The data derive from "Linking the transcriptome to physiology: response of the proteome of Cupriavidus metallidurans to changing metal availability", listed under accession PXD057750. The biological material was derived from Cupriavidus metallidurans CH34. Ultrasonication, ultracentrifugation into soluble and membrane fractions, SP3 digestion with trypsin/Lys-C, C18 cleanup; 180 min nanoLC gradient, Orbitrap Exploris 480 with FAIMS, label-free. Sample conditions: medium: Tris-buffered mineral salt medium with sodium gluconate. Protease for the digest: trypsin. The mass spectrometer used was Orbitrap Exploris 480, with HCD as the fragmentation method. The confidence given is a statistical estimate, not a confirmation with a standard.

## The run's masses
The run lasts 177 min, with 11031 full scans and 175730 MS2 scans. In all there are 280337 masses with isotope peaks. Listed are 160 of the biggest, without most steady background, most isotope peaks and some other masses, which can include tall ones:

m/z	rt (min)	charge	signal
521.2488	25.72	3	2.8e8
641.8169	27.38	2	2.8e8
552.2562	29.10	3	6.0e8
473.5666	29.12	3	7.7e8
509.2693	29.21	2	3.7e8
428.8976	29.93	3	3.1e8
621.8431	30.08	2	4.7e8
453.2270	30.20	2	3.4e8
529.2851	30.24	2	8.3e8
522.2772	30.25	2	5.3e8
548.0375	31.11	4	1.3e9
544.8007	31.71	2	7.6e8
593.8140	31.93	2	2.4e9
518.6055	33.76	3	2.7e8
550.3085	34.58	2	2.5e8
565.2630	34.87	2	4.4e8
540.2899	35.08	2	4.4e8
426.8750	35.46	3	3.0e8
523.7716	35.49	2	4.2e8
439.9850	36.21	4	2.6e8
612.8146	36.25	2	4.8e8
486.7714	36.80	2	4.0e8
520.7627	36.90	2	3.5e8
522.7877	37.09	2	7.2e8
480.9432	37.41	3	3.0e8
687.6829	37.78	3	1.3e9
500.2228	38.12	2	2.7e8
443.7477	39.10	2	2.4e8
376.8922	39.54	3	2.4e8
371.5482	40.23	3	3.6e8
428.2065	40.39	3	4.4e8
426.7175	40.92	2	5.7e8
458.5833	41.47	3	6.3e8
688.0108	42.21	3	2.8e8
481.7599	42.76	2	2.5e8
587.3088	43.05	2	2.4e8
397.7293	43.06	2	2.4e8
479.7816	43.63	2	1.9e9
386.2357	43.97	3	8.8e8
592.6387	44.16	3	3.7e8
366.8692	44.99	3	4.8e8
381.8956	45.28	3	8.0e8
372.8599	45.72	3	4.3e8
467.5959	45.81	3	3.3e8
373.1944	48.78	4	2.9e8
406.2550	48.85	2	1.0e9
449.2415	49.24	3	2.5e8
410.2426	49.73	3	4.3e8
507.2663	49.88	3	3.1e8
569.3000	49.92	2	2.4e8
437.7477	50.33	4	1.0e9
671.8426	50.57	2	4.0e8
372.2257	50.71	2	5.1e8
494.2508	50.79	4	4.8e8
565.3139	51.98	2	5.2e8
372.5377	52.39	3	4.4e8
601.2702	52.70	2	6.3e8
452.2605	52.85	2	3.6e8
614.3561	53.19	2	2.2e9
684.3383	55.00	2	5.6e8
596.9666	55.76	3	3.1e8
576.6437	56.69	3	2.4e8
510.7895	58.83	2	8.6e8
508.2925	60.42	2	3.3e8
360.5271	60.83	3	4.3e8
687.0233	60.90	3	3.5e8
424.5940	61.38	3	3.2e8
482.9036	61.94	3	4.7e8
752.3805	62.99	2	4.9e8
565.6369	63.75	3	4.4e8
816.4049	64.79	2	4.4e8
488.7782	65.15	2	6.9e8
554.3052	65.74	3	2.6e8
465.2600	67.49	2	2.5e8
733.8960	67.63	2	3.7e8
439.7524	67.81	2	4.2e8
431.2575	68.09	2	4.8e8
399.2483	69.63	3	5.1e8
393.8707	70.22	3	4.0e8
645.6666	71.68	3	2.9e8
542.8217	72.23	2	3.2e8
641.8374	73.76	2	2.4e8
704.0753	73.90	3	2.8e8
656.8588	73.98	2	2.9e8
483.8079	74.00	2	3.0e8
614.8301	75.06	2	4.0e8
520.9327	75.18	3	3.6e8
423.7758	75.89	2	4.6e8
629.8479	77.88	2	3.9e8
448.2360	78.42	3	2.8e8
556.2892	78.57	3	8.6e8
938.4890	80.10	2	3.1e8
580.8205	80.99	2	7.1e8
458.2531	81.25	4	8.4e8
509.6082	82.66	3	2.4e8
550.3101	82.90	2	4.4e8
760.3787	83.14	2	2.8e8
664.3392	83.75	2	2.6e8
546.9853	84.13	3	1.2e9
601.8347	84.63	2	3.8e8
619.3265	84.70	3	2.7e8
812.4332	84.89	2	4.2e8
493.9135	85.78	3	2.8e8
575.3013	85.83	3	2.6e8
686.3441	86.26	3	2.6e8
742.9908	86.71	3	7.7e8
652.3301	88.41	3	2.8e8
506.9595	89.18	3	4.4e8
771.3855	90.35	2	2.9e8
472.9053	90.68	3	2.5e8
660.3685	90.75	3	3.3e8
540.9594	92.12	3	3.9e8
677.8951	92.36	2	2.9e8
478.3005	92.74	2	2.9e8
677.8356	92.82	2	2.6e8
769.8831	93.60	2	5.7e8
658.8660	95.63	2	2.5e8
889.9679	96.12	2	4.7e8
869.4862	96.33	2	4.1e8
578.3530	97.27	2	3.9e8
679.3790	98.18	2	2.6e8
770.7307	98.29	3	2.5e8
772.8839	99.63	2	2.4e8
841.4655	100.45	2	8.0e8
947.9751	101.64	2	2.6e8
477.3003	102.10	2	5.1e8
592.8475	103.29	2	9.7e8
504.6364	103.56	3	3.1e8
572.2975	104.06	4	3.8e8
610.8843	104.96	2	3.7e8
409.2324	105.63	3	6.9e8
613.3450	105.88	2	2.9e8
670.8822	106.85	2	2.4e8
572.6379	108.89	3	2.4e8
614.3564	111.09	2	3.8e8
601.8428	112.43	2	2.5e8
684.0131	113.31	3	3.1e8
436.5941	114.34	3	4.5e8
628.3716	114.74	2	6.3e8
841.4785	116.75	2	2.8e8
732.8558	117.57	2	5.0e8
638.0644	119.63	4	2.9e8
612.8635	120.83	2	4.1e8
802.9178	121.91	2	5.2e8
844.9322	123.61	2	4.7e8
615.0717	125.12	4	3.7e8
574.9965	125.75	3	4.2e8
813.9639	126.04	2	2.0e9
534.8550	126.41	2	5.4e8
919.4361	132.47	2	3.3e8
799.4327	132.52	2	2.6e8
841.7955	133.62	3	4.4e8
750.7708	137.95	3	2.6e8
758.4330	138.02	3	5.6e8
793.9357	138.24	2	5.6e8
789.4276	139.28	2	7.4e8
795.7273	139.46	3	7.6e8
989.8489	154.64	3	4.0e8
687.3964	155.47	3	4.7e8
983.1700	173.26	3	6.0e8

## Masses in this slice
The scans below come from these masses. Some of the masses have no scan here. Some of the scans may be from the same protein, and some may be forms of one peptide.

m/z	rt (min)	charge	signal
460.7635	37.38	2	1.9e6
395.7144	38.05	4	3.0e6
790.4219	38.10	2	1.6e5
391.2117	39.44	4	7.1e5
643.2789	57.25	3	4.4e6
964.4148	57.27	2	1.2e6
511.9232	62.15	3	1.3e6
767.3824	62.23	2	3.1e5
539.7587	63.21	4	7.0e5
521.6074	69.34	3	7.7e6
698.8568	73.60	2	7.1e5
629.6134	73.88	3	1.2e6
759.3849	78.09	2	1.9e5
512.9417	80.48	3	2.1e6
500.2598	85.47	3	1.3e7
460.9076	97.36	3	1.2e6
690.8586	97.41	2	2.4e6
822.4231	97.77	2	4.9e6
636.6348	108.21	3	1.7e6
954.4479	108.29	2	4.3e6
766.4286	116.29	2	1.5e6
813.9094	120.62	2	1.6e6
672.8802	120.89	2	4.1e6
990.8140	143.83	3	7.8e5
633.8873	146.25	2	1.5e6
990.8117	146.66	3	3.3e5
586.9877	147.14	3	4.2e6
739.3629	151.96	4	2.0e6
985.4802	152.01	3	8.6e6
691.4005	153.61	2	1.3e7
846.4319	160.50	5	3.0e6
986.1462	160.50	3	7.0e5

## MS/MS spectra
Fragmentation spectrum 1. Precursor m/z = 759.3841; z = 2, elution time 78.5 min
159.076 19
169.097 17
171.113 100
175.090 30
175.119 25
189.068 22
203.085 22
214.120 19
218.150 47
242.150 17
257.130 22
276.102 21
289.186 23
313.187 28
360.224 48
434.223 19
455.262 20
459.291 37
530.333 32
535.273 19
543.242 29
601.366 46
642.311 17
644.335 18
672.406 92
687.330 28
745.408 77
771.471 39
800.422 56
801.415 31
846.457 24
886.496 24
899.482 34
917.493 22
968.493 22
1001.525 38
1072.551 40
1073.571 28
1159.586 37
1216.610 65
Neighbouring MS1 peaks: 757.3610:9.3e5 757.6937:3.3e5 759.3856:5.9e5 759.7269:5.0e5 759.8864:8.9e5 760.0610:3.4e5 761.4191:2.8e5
Peak labels:
218.150 → y2
289.186 → y3
360.224 → y4
459.291 → y5
530.333 → y6
601.366 → y7
672.406 → y8
771.471 → y9
886.496 → y10
1001.525 → y11
1072.551 → y12
1159.586 → y13
1216.610 → y14
171.113 → b2
159.076 → internal SA
175.090 → internal AM-28
189.068 → internal MG
203.085 → internal AM
214.120 → internal AAA
242.150 → internal VAA
276.102 → internal MGS
313.187 → internal VAAA
First choice: VAMGSADDVAAAVAAAK, probability 0.99

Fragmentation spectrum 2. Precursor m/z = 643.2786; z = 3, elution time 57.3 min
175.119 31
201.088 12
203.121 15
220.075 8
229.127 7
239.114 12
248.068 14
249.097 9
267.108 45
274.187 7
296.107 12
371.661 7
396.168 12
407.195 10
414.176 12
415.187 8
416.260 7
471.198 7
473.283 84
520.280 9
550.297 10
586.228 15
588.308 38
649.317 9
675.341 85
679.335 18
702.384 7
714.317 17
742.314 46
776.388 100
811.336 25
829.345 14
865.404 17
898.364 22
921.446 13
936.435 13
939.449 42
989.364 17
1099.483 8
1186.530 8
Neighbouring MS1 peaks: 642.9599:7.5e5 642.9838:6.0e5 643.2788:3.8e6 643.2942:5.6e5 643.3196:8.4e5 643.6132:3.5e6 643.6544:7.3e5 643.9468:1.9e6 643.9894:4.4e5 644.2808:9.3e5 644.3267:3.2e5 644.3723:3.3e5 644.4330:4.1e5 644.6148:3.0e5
Peak labels:
175.119 → y1
416.260 → y4
473.283 → y5
588.308 → y6
675.341 → y7
776.388 → y8
939.449 → y9
1099.483 → y10
267.108 → b2
414.176 → b3
471.198 → b4
586.228 → b5
742.314 → b7
371.661 → b7(2+)
829.345 → b8
229.127 → y2-17
921.446 → y9-18
249.097 → b2-18
396.168 → b3-18
811.336 → b8-18
239.114 → a2
714.317 → a7
220.075 → internal SC(+57.02)-28
248.068 → internal SC(+57.02)
First choice: HEFGN(+0.98)GVSC(+57.02)YTSDGGIAR, probability 0.98

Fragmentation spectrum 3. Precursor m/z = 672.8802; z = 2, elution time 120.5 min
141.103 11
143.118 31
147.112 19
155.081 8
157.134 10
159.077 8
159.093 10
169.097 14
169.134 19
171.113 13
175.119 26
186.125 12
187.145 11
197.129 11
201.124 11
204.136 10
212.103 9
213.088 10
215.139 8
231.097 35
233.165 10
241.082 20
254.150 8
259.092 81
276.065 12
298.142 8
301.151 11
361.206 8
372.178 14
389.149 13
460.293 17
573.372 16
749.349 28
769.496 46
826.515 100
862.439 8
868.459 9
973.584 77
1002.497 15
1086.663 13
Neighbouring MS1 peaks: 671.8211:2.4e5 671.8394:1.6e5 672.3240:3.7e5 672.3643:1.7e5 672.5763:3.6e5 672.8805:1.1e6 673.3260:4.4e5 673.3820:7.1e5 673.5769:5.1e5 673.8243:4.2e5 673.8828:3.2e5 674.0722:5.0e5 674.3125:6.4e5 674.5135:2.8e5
Peak labels:
175.119 → y1
460.293 → y4
573.372 → y5
769.496 → y7
826.515 → y8
973.584 → y9
1086.663 → y10
259.092 → b2
372.178 → b3
241.082 → b2-18
231.097 → a2
155.081 → internal GP
169.134 → internal PV-28
197.129 → internal PV
201.124 → internal LS
254.150 → internal GPV
First choice: EEIFGPVLSVVR, probability 0.99

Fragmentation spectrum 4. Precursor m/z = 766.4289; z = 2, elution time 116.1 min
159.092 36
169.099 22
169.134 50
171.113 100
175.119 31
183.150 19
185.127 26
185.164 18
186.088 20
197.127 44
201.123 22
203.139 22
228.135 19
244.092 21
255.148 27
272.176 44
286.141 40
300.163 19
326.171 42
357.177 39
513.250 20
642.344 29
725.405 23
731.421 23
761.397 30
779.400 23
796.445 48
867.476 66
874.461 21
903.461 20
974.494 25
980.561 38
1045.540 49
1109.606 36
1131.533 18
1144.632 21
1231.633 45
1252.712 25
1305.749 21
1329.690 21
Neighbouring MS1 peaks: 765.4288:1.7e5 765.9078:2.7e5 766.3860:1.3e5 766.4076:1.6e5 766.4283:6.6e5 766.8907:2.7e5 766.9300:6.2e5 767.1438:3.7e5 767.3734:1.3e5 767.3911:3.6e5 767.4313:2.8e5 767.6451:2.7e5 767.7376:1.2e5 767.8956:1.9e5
Peak labels:
203.139 → y2
642.344 → y6
779.400 → y7
171.113 → b2
1329.690 → b13
185.127 → y2-18
761.397 → y7-18
First choice: VAVDALLAHPDVQAL, probability 0.55 / other, probability 0.45

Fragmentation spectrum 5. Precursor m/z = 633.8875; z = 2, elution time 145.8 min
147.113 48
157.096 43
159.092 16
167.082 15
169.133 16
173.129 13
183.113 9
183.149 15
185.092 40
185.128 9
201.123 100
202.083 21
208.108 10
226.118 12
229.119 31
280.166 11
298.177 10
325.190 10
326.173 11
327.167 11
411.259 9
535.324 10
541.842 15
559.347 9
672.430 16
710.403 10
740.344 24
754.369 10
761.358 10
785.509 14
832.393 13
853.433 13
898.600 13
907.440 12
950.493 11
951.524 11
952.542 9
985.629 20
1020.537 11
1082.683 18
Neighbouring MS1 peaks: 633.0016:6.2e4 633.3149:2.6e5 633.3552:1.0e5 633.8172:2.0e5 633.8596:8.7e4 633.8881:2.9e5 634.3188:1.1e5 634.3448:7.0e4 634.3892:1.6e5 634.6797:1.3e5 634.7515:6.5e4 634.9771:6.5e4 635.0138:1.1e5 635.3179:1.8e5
Peak labels:
147.113 → y1
559.347 → y5
672.430 → y6
785.509 → y7
898.600 → y8
985.629 → y9
1082.683 → y10
541.842 → y10(2+)
185.092 → b2
167.082 → b2-18
157.096 → a2
280.166 → internal PSL-18
298.177 → internal PSL
411.259 → internal PSLL
First choice: PSPSLLIADLLK, probability 0.99

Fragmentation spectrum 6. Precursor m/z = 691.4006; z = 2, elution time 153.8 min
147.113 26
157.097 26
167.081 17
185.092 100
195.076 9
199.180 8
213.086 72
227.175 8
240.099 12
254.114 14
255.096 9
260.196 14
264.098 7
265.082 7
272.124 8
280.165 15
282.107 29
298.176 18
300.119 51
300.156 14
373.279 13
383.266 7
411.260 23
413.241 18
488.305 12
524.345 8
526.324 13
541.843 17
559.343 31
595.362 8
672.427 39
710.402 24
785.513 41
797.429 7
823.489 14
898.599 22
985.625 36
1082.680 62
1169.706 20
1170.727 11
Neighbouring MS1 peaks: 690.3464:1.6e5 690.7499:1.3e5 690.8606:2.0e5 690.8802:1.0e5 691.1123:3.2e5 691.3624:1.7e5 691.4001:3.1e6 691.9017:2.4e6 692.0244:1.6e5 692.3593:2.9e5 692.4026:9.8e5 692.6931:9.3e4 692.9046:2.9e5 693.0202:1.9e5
Compared with scan 5, the neutral mass is about 115.03 Da heavier. Recurring here: that scan's y1, y5, y6, y7, y8, y9, y10 and y10(2+). Moved by the same mass: scan 5's b2 to 300.119 (b3 here).
Peak labels:
147.113 → y1
260.196 → y2
373.279 → y3
488.305 → y4
559.343 → y5
672.427 → y6
785.513 → y7
898.599 → y8
985.625 → y9
1082.680 → y10
541.843 → y10(2+)
1169.706 → y11
213.086 → b2
300.119 → b3
195.076 → b2-18
282.107 → b3-18
185.092 → a2
272.124 → a3
199.180 → internal LL-28
227.175 → internal LL
280.165 → internal PSL-18
298.176 → internal PSL
300.156 → internal IAD
411.260 → internal PSLL
413.241 → internal LIAD
524.345 → internal PSLLI
First choice: DPSPSLLIADLLK, probability 0.99

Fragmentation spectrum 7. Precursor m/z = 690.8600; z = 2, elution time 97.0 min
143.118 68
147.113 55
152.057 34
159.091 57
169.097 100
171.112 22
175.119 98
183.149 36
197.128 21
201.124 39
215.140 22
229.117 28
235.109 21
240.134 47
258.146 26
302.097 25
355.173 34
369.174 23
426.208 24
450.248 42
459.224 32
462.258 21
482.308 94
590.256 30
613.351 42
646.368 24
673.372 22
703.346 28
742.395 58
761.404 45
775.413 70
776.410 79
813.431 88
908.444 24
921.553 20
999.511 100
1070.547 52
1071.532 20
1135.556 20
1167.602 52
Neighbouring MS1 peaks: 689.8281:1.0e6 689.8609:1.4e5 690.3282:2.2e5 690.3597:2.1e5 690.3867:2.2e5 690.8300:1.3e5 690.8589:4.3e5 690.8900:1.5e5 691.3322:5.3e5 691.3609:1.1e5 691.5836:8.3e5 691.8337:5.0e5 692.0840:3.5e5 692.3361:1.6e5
Peak labels:
175.119 → y1
482.308 → y4
613.351 → y5
742.395 → y6
813.431 → y7
999.511 → y8
1070.547 → y9
1167.602 → y10
240.134 → internal AAP
159.091 → imm W
First choice: AAAPAWAEMPPLR, probability 0.99

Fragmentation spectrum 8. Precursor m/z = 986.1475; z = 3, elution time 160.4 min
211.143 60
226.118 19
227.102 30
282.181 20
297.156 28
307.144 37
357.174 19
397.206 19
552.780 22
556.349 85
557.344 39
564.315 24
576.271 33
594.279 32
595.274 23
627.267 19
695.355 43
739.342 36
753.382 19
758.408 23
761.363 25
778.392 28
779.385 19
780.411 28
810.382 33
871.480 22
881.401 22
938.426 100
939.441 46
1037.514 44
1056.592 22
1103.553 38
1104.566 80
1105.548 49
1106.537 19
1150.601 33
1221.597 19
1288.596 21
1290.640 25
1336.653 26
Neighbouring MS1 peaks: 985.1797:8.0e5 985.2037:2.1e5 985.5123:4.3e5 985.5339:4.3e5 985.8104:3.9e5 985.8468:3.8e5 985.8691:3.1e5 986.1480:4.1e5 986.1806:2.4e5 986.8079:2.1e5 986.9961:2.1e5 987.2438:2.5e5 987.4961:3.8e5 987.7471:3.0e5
Peak labels:
576.271 → y6
739.342 → y7
810.382 → y8
881.401 → y9
938.426 → y10
1037.514 → y11
1150.601 → y12
1336.653 → y14
564.315 → b5
695.355 → b6
595.274 → b11-17(2+)
627.267 → internal PDADLD
First choice: N(+0.98)HLVVMPDADLDQAVDALVGAAYGSAGER isolated at M+1, probability 0.90

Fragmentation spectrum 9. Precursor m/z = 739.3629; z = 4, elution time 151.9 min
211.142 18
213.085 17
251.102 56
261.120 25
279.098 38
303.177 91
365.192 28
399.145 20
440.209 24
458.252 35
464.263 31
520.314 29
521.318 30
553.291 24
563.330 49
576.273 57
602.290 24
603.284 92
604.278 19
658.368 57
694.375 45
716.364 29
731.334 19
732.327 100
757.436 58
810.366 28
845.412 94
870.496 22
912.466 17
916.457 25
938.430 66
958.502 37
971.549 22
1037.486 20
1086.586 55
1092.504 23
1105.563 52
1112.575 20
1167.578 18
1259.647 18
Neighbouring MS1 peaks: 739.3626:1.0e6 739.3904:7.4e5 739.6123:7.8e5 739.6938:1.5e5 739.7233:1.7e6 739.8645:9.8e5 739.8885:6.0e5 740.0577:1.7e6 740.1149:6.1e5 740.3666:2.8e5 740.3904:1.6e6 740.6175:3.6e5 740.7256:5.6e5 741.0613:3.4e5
Peak labels:
576.273 → y6
810.366 → y8
938.430 → y10
1037.486 → y11
365.192 → b3
464.263 → b4
563.330 → b5
694.375 → b6
1092.504 → b10
First choice: NHLVVMPDADLDQAVDALVGAAYGSAGER, probability 0.90

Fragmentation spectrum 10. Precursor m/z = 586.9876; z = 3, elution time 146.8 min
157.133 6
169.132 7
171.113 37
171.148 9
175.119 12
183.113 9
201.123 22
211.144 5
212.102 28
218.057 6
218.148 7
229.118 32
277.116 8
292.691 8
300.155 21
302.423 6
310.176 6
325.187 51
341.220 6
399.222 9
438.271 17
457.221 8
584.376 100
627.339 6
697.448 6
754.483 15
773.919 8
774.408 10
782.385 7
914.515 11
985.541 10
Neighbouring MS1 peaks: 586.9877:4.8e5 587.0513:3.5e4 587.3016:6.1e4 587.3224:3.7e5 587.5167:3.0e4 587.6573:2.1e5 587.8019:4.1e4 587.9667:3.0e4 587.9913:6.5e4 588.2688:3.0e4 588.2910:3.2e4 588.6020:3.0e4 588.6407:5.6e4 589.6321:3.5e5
Peak labels:
584.376 → y5
292.691 → y5(2+)
697.448 → y6
754.483 → y7
914.515 → y8
985.541 → y9
171.113 → b2
300.155 → b3
399.222 → b4
627.339 → b6
774.408 → b7
201.123 → internal EV-28
211.144 → internal IP
212.102 → internal PN
229.118 → internal EV
277.116 → internal EF
325.187 → internal IPN
341.220 → internal NLL
438.271 → internal IPNL
First choice: GIEVVEFAC(+57.02)GIPNLLK, probability 0.99

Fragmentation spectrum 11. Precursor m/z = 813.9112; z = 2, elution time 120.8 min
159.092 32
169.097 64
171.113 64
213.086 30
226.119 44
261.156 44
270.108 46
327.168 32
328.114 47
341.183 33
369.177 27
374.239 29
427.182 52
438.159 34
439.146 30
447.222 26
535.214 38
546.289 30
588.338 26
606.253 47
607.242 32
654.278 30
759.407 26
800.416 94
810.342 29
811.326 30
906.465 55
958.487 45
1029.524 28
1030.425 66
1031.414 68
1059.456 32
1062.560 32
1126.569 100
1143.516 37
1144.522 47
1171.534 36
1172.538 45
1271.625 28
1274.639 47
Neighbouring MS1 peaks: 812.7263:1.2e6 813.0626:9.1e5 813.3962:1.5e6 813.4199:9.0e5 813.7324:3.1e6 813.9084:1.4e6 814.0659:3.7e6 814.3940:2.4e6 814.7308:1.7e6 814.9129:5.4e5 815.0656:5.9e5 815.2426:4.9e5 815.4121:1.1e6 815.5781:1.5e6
Peak labels:
447.222 → y4
546.289 → y5
759.407 → y7
906.465 → y8
1062.560 → y10
1274.639 → y12
First choice: (-17.03)-QAGLPDGVFNVVQGDK, probability 0.90
Looks chimeric with: EPNDPAWYGLVAPAGTPDDVINK (3+, m/z 813.73): y2 261.156, y3 374.239, y5 588.338, y7 800.416, b7 810.342, y9 958.487, y10 1029.524, b9 1030.425, y11 1126.569, b10 1143.516

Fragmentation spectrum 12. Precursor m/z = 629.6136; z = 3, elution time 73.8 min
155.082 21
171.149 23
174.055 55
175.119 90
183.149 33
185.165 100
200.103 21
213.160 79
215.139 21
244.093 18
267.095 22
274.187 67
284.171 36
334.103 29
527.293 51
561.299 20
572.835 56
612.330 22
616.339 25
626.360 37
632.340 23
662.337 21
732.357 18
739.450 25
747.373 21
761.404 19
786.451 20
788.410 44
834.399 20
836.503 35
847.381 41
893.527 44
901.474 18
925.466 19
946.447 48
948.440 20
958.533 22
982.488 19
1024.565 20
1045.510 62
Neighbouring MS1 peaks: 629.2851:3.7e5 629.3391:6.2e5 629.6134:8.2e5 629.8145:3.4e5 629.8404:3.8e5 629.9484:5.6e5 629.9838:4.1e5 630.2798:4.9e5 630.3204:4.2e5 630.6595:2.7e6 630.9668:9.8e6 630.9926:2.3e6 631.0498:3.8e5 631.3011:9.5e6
Peak labels:
284.171 → y2
527.293 → y5
626.360 → y6
739.450 → y7
836.503 → y8
893.527 → y9
1024.565 → y10
First choice: N(+0.98)GMEDDAEMGPLVTAAHK, probability 0.75 / other, probability 0.25

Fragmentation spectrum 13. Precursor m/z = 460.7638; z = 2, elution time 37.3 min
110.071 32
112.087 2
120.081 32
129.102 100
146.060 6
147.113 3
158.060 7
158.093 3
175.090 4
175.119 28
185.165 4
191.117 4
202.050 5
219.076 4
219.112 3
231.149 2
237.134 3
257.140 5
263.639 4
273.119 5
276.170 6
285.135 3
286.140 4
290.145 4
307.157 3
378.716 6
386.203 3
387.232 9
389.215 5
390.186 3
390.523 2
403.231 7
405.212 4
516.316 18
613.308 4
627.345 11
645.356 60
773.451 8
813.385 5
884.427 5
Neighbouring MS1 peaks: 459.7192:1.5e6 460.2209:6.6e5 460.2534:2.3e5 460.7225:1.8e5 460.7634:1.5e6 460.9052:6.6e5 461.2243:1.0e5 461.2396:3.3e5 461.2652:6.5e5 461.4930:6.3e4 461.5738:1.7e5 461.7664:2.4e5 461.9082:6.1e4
Peak labels:
175.119 → y1
290.145 → y2
403.231 → y3
516.316 → y4
645.356 → y5
773.451 → y6
387.232 → y6(2+)
276.170 → b2
405.212 → b3
158.093 → y1-17
273.119 → y2-17
386.203 → y3-17
627.345 → y5-18
378.716 → y6-17(2+)
112.087 → imm R-17
120.081 → imm F
First choice: FKELLDR, probability 0.99

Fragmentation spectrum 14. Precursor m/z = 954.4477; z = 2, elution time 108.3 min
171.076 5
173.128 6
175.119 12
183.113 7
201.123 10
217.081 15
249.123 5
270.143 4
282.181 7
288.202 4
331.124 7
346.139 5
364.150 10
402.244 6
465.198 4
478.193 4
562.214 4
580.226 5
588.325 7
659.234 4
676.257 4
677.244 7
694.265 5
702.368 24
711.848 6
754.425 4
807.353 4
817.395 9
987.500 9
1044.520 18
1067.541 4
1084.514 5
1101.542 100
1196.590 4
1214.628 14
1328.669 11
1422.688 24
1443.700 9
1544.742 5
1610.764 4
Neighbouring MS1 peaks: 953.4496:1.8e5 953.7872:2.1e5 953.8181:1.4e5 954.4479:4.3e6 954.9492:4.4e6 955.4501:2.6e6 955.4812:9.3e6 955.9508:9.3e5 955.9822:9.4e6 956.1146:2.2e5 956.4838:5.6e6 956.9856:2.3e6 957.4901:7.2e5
Peak labels:
175.119 → y1
288.202 → y2
402.244 → y3
588.325 → y4
702.368 → y5
817.395 → y6
987.500 → y8
1044.520 → y9
1101.542 → y10
1214.628 → y11
1328.669 → y12
1443.700 → y13
1544.742 → y14
217.081 → b2
364.150 → b3
465.198 → b4
580.226 → b5
694.265 → b6
807.353 → b7
1084.514 → y10-17
346.139 → b3-18
562.214 → b5-18
676.257 → b6-18
677.244 → b6-17
249.123 → internal FT
331.124 → internal TDN
478.193 → internal FTDN
First choice: TDFTDNIGGGIDNWNLR, probability 0.99

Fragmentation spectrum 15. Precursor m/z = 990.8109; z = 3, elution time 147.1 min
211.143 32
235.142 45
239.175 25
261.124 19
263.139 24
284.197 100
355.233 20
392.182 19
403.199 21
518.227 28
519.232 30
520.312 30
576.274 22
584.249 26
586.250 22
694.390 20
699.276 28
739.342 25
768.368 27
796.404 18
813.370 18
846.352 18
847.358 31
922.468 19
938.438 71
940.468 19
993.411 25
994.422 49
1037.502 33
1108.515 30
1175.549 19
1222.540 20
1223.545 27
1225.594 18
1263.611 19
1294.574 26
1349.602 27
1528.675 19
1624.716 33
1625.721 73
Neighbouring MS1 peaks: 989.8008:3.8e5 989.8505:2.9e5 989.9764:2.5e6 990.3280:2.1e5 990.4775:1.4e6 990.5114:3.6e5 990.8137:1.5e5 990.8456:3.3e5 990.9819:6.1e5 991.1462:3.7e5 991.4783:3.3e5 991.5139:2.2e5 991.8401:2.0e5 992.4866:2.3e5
Relative to scan 9, the neutral mass is about 15.99 Da heavier. Recurring here: that scan's y6, y10 and y11. Moved by the same mass: scan 9's b10 to 1108.515.
Peak labels:
576.274 → y6
739.342 → y7
938.438 → y10
1037.502 → y11
1108.515 → b10
768.368 → b14(2+)
First choice: NHLVVM(+15.99)PDADLDQAVDALVGAAYGSAGER, probability 0.60 / other, probability 0.40

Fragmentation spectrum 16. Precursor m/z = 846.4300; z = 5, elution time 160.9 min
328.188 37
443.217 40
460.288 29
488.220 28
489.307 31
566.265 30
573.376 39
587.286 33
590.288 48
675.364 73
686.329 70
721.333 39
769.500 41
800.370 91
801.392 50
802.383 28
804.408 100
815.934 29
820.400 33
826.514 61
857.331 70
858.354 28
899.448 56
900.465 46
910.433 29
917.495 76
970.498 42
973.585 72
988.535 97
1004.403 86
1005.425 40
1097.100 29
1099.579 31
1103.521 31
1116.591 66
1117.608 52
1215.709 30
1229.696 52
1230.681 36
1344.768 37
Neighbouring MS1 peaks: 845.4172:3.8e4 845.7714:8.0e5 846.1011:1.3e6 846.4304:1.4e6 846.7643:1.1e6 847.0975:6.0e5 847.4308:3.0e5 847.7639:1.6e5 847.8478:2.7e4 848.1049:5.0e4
Peak labels:
460.288 → y4
573.376 → y5
769.500 → y7
826.514 → y8
973.585 → y9
1215.709 → y11
1344.768 → y12
1097.100 → y19(2+)
857.331 → b8
1004.403 → b9
First choice: VDGHEN(+0.98)GFFVGGTLFDNVKPDMTIYKEEIFGPVLSVVR isolated at M+1, probability 0.90

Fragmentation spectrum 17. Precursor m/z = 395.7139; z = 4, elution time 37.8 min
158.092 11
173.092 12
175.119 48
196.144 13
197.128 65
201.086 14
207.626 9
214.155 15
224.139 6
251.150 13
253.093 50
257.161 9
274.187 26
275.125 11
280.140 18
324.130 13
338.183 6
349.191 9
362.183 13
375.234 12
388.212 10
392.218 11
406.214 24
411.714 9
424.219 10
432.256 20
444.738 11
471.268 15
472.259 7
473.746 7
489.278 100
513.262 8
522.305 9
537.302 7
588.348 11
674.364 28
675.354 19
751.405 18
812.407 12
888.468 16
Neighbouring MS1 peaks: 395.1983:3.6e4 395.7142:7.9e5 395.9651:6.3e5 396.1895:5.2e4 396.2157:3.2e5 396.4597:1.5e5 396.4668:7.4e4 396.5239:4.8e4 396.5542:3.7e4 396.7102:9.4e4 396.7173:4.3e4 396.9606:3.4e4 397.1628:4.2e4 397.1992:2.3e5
Peak labels:
175.119 → y1
274.187 → y2
375.234 → y3
432.256 → y4
489.278 → y5
588.348 → y6
751.405 → y7
888.468 → y8
444.738 → y8(2+)
513.262 → y9(2+)
158.092 → y1-17
257.161 → y2-17
207.626 → y4-18(2+)
471.268 → y5-18
224.139 → b2-18
424.219 → b4-18
537.302 → b5-18
674.364 → b6-18
812.407 → b7-17
406.214 → b7-18(2+)
214.155 → a2
173.092 → internal AE-28
201.086 → internal AE
251.150 → internal IH
275.125 → internal HH
388.212 → internal IHH
First choice: QIAEIHHYVGGTVR, probability 0.99

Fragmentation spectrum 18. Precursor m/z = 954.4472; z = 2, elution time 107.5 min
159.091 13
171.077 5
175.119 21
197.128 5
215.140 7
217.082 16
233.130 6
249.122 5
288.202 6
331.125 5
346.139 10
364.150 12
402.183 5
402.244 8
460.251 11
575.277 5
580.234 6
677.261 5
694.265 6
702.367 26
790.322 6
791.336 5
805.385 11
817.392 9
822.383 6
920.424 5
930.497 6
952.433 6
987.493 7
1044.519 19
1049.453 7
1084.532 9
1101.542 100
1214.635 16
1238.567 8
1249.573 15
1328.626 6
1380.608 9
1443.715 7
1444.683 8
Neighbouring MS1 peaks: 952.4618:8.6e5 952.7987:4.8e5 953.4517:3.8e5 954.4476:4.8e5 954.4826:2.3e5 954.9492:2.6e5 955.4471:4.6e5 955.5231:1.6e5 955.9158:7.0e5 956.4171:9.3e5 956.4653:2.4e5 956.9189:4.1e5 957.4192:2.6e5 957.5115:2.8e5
The same precursor as scan 14. Shared peaks include that scan's y2, y3, y5, y6, y8, y9, y10 and y11.
Peak labels:
175.119 → y1
288.202 → y2
402.244 → y3
702.367 → y5
817.392 → y6
987.493 → y8
1044.519 → y9
1101.542 → y10
1214.635 → y11
217.082 → b2
364.150 → b3
694.265 → b6
346.139 → b3-18
790.322 → b7-17
249.122 → internal FT
331.125 → internal TDN
159.091 → imm W
First choice: TDFTDNIGGGIDNWNLR, probability 0.99

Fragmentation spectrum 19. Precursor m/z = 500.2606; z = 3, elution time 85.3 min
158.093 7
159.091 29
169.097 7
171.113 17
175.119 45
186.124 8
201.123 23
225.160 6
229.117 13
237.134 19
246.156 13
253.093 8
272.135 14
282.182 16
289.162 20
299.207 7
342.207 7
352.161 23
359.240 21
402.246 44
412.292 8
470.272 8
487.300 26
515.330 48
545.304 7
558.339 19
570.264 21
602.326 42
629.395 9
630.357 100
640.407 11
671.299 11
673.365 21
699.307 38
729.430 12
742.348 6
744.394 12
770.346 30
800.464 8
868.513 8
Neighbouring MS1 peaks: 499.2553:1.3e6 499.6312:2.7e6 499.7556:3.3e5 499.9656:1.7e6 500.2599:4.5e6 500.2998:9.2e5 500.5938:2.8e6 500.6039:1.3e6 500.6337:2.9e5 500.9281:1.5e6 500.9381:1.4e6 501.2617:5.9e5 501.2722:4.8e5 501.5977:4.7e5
Peak labels:
175.119 → y1
289.162 → y2
402.246 → y3
515.330 → y4
630.357 → y5
729.430 → y6
800.464 → y7
237.134 → b2
352.161 → b3
570.264 → b5
699.307 → b6
770.346 → b7
158.093 → y1-17
272.135 → y2-17
742.348 → a7
171.113 → internal AV
201.123 → internal DL-28
229.117 → internal DL
253.093 → internal HD
First choice: VHDFAEAVDLINR, probability 0.99

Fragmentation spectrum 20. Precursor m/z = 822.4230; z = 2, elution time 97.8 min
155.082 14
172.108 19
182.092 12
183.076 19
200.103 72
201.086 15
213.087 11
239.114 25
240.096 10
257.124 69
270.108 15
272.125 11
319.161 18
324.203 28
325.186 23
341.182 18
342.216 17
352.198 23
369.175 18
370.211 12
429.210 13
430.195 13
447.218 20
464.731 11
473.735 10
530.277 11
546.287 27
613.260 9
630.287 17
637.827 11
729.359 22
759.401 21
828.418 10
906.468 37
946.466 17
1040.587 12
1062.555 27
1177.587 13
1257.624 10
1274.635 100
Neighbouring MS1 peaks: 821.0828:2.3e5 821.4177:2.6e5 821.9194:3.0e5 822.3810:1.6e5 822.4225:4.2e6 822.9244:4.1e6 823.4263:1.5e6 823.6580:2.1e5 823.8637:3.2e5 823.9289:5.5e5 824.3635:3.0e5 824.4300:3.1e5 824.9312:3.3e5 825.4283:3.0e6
Relative to scan 11, the neutral mass is about 17.02 Da heavier. Shared peaks include that scan's y4, y5, y7, y8, y10 and y12.
Peak labels:
319.161 → y3
447.218 → y4
546.287 → y5
759.401 → y7
906.468 → y8
1062.555 → y10
1177.587 → y11
1274.635 → y12
637.827 → y12(2+)
200.103 → b2
257.124 → b3
370.211 → b4
429.210 → y4-18
430.195 → y4-17
1257.624 → y12-17
182.092 → b2-18
183.076 → b2-17
239.114 → b3-18
240.096 → b3-17
352.198 → b4-18
172.108 → a2
342.216 → a4
213.087 → internal PD
270.108 → internal PDG
272.125 → internal DGV
369.175 → internal PDGV
630.287 → internal PDGVFN
First choice: QAGLPDGVFNVVQGDK, probability 0.99

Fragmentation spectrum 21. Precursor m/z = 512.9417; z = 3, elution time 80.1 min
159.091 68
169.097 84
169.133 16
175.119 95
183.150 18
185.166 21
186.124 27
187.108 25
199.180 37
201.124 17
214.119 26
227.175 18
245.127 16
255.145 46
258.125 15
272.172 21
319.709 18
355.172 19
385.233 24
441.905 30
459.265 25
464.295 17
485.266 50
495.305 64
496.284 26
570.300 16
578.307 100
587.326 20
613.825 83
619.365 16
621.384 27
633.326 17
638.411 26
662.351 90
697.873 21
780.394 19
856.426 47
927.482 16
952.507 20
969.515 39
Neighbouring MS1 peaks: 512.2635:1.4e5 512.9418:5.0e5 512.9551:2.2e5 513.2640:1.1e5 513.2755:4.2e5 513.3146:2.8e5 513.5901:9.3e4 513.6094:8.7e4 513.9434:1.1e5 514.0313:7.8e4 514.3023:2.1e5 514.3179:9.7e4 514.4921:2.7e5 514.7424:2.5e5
Against scan 7, the neutral mass is about 156.10 Da heavier. The peaks in common include scan 7's y1. Shifted by that mass: that scan's y4 to 638.411 (y5 here), y7 to 969.515 (y8 here).
Peak labels:
175.119 → y1
638.411 → y5
319.709 → y5(2+)
385.233 → y6(2+)
969.515 → y8
485.266 → y8(2+)
578.307 → y9(2+)
613.825 → y10(2+)
662.351 → y11(2+)
441.905 → y11(3+)
697.873 → y12(2+)
214.119 → b3
621.384 → y5-17
952.507 → y8-17
186.124 → a3
169.097 → internal AP
258.125 → internal AW
464.295 → internal PPLR
159.091 → imm W
First choice: AAAPAWAEMPPLRR, probability 0.99

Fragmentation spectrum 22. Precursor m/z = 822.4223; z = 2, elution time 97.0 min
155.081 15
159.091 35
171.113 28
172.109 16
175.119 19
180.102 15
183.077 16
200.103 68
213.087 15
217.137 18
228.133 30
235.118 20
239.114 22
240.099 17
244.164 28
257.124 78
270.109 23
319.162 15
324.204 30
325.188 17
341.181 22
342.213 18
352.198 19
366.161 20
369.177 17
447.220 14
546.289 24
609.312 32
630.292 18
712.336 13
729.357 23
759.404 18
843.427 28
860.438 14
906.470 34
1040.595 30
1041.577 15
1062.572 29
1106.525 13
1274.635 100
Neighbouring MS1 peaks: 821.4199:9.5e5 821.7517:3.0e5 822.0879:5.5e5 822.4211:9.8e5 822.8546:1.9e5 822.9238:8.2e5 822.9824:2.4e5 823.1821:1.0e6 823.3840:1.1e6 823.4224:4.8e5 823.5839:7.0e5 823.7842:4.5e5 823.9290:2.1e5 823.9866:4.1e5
The same precursor as scan 20. Shared peaks include scan 20's b2, b3, y3, y4, y5, y7, y8 and y12.
Peak labels:
319.162 → y3
447.220 → y4
546.289 → y5
759.404 → y7
906.470 → y8
1274.635 → y12
200.103 → b2
257.124 → b3
183.077 → b2-17
239.114 → b3-18
240.099 → b3-17
352.198 → b4-18
172.109 → a2
171.113 → internal GL
213.087 → internal PD
228.133 → internal VQ
270.109 → internal PDG
369.177 → internal PDGV
630.292 → internal PDGVFN
First choice: QAGLPDGVFNVVQGDK, probability 0.99

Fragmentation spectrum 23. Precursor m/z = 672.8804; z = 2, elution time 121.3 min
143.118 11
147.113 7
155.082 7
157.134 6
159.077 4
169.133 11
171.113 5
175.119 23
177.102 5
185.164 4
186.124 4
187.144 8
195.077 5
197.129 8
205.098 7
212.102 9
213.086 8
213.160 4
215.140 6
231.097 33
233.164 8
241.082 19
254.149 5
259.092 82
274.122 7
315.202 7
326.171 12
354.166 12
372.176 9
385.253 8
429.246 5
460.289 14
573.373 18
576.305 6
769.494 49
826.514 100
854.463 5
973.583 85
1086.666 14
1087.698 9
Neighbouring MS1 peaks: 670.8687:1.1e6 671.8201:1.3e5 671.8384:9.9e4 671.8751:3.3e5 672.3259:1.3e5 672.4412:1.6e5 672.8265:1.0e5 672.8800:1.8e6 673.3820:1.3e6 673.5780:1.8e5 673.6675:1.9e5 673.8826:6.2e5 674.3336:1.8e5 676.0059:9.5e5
Same precursor as scan 3. Shared peaks include that scan's b3, y1, y4, y5, y7, y8, y9 and y10.
Peak labels:
175.119 → y1
460.289 → y4
573.373 → y5
769.494 → y7
385.253 → y7(2+)
826.514 → y8
973.583 → y9
1086.666 → y10
259.092 → b2
372.176 → b3
241.082 → b2-18
354.166 → b3-18
231.097 → a2
155.082 → internal GP
169.133 → internal PV-28
177.102 → internal FG-28
185.164 → internal VL-28
197.129 → internal PV
205.098 → internal FG
213.160 → internal VL
254.149 → internal GPV
First choice: EEIFGPVLSVVR, probability 0.99

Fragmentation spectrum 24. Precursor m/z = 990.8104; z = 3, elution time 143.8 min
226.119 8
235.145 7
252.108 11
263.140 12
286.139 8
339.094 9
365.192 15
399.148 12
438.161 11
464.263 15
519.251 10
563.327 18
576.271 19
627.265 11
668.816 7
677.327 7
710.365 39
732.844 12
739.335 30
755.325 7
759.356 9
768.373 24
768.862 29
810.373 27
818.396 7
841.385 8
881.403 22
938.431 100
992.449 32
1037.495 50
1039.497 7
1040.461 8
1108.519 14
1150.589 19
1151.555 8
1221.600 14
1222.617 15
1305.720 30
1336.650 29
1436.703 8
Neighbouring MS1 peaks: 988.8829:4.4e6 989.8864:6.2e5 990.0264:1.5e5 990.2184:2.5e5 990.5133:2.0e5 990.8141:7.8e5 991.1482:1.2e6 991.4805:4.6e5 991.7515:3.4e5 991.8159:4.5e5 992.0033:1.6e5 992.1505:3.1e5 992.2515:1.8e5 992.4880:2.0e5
Relative to scan 9, this peptide measures about 15.99 Da heavier. Recurring here: scan 9's b3, b4, b5, y6, y8, y10 and y11. Moved by the same mass: scan 9's b6 to 710.365.
Peak labels:
519.251 → y5
576.271 → y6
739.335 → y7
810.373 → y8
881.403 → y9
938.431 → y10
1037.495 → y11
1150.589 → y12
1336.650 → y14
252.108 → b2
365.192 → b3
464.263 → b4
563.327 → b5
710.365 → b6
1108.519 → b10
1221.600 → b11
668.816 → b12(2+)
732.844 → b13(2+)
768.373 → b14(2+)
759.356 → b14-18(2+)
286.139 → internal AVD
399.148 → internal PDAD
627.265 → internal PDADLD
First choice: NHLVVM(+15.99)PDADLDQAVDALVGAAYGSAGER, probability 0.99

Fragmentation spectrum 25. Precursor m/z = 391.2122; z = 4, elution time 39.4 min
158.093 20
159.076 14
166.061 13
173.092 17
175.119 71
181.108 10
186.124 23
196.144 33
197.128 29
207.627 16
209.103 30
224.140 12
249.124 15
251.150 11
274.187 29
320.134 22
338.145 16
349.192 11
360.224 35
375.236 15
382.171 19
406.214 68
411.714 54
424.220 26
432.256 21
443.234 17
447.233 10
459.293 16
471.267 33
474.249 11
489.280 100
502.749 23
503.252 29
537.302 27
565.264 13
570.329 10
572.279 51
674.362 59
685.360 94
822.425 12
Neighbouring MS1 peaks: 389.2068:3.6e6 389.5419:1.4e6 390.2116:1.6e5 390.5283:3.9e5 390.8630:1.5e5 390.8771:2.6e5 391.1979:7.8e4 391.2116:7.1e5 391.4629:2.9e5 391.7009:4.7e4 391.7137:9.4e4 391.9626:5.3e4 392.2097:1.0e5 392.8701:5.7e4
Against scan 17, the neutral mass is about 18.01 Da lighter. Recurring here: scan 17's y1, y2, y3, y4 and y5.
Peak labels:
175.119 → y1
274.187 → y2
375.236 → y3
432.256 → y4
489.280 → y5
424.220 → b4
537.302 → b5
674.362 → b6
406.214 → b7(2+)
158.093 → y1-17
207.627 → y4-18(2+)
471.267 → y5-18
570.329 → y6-18
224.140 → b2-18
685.360 → b13-18(2+)
159.076 → internal GT
251.150 → internal IH
First choice: QIAE(-18.01)IHHYVGGTVR, probability 0.70 / other, probability 0.30

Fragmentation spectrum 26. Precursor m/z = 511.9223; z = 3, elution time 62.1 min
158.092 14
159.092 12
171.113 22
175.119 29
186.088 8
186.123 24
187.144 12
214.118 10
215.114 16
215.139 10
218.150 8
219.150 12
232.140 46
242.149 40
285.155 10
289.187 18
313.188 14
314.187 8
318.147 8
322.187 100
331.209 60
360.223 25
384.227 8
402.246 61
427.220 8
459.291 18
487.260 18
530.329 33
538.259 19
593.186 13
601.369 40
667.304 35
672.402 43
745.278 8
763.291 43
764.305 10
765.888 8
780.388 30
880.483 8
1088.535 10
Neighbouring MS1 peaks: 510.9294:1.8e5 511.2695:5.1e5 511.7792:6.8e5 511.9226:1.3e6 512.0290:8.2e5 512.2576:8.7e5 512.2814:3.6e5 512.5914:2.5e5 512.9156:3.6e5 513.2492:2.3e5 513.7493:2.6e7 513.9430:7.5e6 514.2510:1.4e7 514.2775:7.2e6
Relative to scan 1, the neutral mass is about 15.99 Da heavier. Recurring here: that scan's b2, y2, y3, y4, y5, y6, y7 and y8.
Peak labels:
218.150 → y2
289.187 → y3
360.223 → y4
459.291 → y5
530.329 → y6
601.369 → y7
672.402 → y8
171.113 → b2
318.147 → b3
763.291 → b8
745.278 → b8-18
214.118 → internal AAA
242.149 → internal VAA
313.188 → internal VAAA
First choice: VAM(+15.99)GSADDVAAAVAAAK, probability 0.99

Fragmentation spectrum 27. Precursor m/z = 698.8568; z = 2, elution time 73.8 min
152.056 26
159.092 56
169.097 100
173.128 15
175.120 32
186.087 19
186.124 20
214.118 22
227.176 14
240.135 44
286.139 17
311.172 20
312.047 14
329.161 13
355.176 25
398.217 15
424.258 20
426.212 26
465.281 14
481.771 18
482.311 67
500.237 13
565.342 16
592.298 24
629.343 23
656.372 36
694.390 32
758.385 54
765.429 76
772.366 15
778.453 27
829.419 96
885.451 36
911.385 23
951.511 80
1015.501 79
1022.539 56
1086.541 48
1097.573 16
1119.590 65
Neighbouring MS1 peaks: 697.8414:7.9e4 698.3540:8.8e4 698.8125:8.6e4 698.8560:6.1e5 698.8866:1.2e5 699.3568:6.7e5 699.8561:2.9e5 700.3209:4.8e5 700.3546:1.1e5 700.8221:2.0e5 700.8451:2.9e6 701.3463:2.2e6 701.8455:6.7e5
Against scan 7, this peptide measures about 15.99 Da heavier. Recurring here: that scan's y1 and y4. Shifted by that mass: scan 7's y5 to 629.343, y6 to 758.385, y7 to 829.419, y8 to 1015.501, y9 to 1086.541.
Peak labels:
175.120 → y1
482.311 → y4
629.343 → y5
758.385 → y6
829.419 → y7
1015.501 → y8
1086.541 → y9
592.298 → y10(2+)
214.118 → b3
311.172 → b4
465.281 → y4-17
565.342 → y5-64
694.390 → y6-64
765.429 → y7-64
1022.539 → y9-64
1119.590 → y10-64
186.124 → a3
240.135 → internal AAP
329.161 → internal AWA
355.176 → internal PAW
426.212 → internal APAW
159.092 → imm W
First choice: AAAPAWAEM(+15.99)PPLR, probability 0.99

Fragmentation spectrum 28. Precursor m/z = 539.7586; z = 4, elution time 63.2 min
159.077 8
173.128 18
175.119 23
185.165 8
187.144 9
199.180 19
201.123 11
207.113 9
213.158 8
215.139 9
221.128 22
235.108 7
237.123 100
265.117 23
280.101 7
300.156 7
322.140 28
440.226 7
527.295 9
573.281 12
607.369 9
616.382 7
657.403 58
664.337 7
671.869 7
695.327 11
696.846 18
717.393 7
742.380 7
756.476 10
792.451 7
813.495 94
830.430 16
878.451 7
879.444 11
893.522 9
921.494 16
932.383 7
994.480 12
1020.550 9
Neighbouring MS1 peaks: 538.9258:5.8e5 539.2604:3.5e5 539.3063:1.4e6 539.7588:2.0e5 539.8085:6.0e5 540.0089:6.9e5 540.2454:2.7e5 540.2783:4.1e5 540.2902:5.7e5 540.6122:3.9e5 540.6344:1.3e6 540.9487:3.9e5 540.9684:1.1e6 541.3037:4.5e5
Peak labels:
527.295 → y5
893.522 → y9
573.281 → b5
932.383 → b8
First choice: IRN(+0.98)GMEDDAEMGPLVTAAHK, probability 0.55 / other, probability 0.45

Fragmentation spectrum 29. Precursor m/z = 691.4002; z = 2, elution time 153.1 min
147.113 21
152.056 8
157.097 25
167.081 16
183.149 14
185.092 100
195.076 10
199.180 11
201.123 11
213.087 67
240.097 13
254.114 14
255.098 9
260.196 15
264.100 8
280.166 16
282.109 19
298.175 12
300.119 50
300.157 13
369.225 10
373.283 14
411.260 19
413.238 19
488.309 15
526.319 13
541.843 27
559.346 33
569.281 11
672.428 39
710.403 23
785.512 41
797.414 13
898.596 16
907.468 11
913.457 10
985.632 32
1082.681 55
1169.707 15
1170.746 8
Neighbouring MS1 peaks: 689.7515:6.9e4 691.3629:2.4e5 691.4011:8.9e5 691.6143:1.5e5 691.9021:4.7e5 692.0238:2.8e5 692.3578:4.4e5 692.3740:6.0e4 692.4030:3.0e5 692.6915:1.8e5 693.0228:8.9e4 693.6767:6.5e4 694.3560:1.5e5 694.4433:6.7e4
The same precursor as scan 6. Recurring here: that scan's y5, y6, y7, y8, y9, y10, y10(2+) and y11.
Peak labels:
147.113 → y1
260.196 → y2
373.283 → y3
488.309 → y4
559.346 → y5
672.428 → y6
785.512 → y7
898.596 → y8
985.632 → y9
1082.681 → y10
541.843 → y10(2+)
1169.707 → y11
213.087 → b2
300.119 → b3
195.076 → b2-18
282.109 → b3-18
185.092 → a2
201.123 → internal SL
280.166 → internal PSL-18
298.175 → internal PSL
300.157 → internal IAD
411.260 → internal PSLL
413.238 → internal LIAD
First choice: DPSPSLLIADLLK, probability 0.99

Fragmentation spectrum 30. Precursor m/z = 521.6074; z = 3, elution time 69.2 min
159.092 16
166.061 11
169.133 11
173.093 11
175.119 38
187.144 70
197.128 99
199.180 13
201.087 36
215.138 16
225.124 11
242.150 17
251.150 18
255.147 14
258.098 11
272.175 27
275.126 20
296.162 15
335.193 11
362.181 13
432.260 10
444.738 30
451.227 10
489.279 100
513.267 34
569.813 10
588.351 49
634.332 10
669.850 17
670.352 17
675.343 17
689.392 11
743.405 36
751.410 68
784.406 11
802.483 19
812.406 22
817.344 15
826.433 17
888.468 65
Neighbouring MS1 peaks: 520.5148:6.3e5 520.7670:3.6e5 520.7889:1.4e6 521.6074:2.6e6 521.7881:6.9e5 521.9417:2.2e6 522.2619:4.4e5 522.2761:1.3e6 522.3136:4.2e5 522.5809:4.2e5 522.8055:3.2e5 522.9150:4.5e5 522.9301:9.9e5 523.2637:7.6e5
Compared with scan 17, the neutral mass is about 17.03 Da lighter. The peaks in common include scan 17's y1, y4, y5, y6, y7, y8, y8(2+) and y9(2+).
Peak labels:
175.119 → y1
432.260 → y4
489.279 → y5
588.351 → y6
751.410 → y7
888.468 → y8
444.738 → y8(2+)
513.267 → y9(2+)
569.813 → y10(2+)
634.332 → y11(2+)
669.850 → y12(2+)
225.124 → b2
296.162 → b3
675.343 → b6
812.406 → b7
197.128 → a2
784.406 → a7
173.093 → internal AE-28
201.087 → internal AE
251.150 → internal IH
275.126 → internal HH
451.227 → internal AEIH
670.352 → y12(2+)+i
First choice: (-17.03)-QIAEIHHYVGGTVR, probability 0.99

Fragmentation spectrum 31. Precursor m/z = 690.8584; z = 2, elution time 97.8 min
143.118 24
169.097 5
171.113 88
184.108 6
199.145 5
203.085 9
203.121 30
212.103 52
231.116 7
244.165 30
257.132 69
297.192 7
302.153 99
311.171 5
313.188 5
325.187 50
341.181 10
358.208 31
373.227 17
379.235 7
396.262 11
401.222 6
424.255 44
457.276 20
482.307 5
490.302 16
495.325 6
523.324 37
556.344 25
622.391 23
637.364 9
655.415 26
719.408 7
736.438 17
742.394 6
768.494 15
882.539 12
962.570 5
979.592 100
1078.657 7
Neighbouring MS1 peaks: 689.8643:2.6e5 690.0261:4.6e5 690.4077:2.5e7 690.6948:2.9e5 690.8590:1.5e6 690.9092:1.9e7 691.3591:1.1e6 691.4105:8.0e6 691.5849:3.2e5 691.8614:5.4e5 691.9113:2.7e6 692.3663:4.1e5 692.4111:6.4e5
Against scan 27, the neutral mass is about 16.00 Da lighter. The peaks in common include scan 27's b4 and y4. Moved by the same mass: that scan's y6 to 742.394.
Peak labels:
482.307 → y4
742.394 → y6
311.171 → b4
First choice: AAAPAWAEMPPLR, probability 0.90
Looks chimeric with: VAMVPNIVVVNPK (2+, m/z 690.41): b2 171.113, y2 244.165, b3 302.153, y3 358.208, b4 401.222, y4 457.276, y5 556.344, y6 655.415, y7 768.494, y8 882.539, y9 979.592, y10 1078.657

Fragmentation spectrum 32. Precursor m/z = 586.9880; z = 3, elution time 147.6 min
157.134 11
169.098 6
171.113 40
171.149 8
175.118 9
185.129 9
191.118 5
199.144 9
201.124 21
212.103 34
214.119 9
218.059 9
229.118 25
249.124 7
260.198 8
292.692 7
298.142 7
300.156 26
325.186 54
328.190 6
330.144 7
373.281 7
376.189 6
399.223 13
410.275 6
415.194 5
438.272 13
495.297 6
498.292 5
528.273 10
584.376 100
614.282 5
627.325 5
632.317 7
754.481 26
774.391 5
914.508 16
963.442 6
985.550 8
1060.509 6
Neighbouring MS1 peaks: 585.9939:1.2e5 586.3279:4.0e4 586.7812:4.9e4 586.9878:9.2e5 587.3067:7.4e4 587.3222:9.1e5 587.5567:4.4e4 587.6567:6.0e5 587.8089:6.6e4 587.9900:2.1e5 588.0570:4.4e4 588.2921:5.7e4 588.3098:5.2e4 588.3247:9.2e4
The same precursor as scan 10. Recurring here: that scan's b2, b3, b4, y5, y5(2+), y7, y8 and y9.
Peak labels:
260.198 → y2
373.281 → y3
584.376 → y5
292.692 → y5(2+)
754.481 → y7
914.508 → y8
985.550 → y9
171.113 → b2
300.156 → b3
399.223 → b4
498.292 → b5
171.149 → internal VV-28
199.144 → internal VV
201.124 → internal EV-28
212.103 → internal PN
218.059 → internal C(+57.02)G
229.118 → internal EV
325.186 → internal IPN
376.189 → internal VEF
438.272 → internal IPNL
First choice: GIEVVEFAC(+57.02)GIPNLLK, probability 0.99

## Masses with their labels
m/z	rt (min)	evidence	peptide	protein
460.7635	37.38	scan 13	FKELLDR	mmsA
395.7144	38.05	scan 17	QIAEIHHYVGGTVR	mmsA
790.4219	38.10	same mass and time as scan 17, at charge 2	QIAEIHHYVGGTVR	mmsA
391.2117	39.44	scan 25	QIAE(-18.01)IHHYVGGTVR (uncertain)	mmsA, if the peptide is right
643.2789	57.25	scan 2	HEFGN(+0.98)GVSC(+57.02)YTSDGGIAR	mmsA
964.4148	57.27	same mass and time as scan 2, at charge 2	HEFGN(+0.98)GVSC(+57.02)YTSDGGIAR	mmsA
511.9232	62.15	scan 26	VAM(+15.99)GSADDVAAAVAAAK	mmsA
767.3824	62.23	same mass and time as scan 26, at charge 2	VAM(+15.99)GSADDVAAAVAAAK	mmsA
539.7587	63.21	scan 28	IRN(+0.98)GMEDDAEMGPLVTAAHK (uncertain)	mmsA, if the peptide is right
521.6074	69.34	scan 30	(-17.03)-QIAEIHHYVGGTVR	mmsA
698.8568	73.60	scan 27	AAAPAWAEM(+15.99)PPLR	mmsA
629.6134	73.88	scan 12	N(+0.98)GMEDDAEMGPLVTAAHK (uncertain)	mmsA, if the peptide is right
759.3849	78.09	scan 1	VAMGSADDVAAAVAAAK	mmsA
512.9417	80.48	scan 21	AAAPAWAEMPPLRR	mmsA
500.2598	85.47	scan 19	VHDFAEAVDLINR	mmsA
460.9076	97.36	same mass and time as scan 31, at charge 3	AAAPAWAEMPPLR	mmsA
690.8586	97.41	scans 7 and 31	AAAPAWAEMPPLR	mmsA
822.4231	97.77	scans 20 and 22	QAGLPDGVFNVVQGDK	mmsA
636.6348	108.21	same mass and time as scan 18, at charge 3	TDFTDNIGGGIDNWNLR	mmsA
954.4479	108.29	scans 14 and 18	TDFTDNIGGGIDNWNLR	mmsA
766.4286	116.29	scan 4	VAVDALLAHPDVQAL (uncertain)	mmsA, if the peptide is right
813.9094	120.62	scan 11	(-17.03)-QAGLPDGVFNVVQGDK	mmsA
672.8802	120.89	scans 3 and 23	EEIFGPVLSVVR	mmsA
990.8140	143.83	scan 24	NHLVVM(+15.99)PDADLDQAVDALVGAAYGSAGER	mmsA
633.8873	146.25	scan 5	PSPSLLIADLLK	mmsA
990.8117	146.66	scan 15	NHLVVM(+15.99)PDADLDQAVDALVGAAYGSAGER (uncertain)	mmsA, if the peptide is right
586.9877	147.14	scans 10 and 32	GIEVVEFAC(+57.02)GIPNLLK	mmsA
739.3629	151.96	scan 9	NHLVVMPDADLDQAVDALVGAAYGSAGER	mmsA
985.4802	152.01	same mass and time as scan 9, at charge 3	NHLVVMPDADLDQAVDALVGAAYGSAGER	mmsA
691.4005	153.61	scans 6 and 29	DPSPSLLIADLLK	mmsA
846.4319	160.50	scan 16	VDGHEN(+0.98)GFFVGGTLFDNVKPDMTIYKEEIFGPVLSVVR isolated at M+1	mmsA
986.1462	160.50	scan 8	N(+0.98)HLVVMPDADLDQAVDALVGAAYGSAGER isolated at M+1	mmsA

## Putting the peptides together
- Scans 1, 2, 3, 5, 6, 7, 8, 9, 10, 11, 13, 14, 16, 17, 18, 19, 20, 21, 22, 23, 24, 26, 27, 29, 30, 31 and 32: 15 peptides of methylmalonate-semialdehyde dehydrogenase (CoA acylating) (mmsA, Q1LRY4). These scans cover residues 8-21, 43-73, 80-86, 113-145, 186-214, 260-288 and 363-431 of its 505 residues. Scans 4, 12, 15, 25 and 28 may belong here too.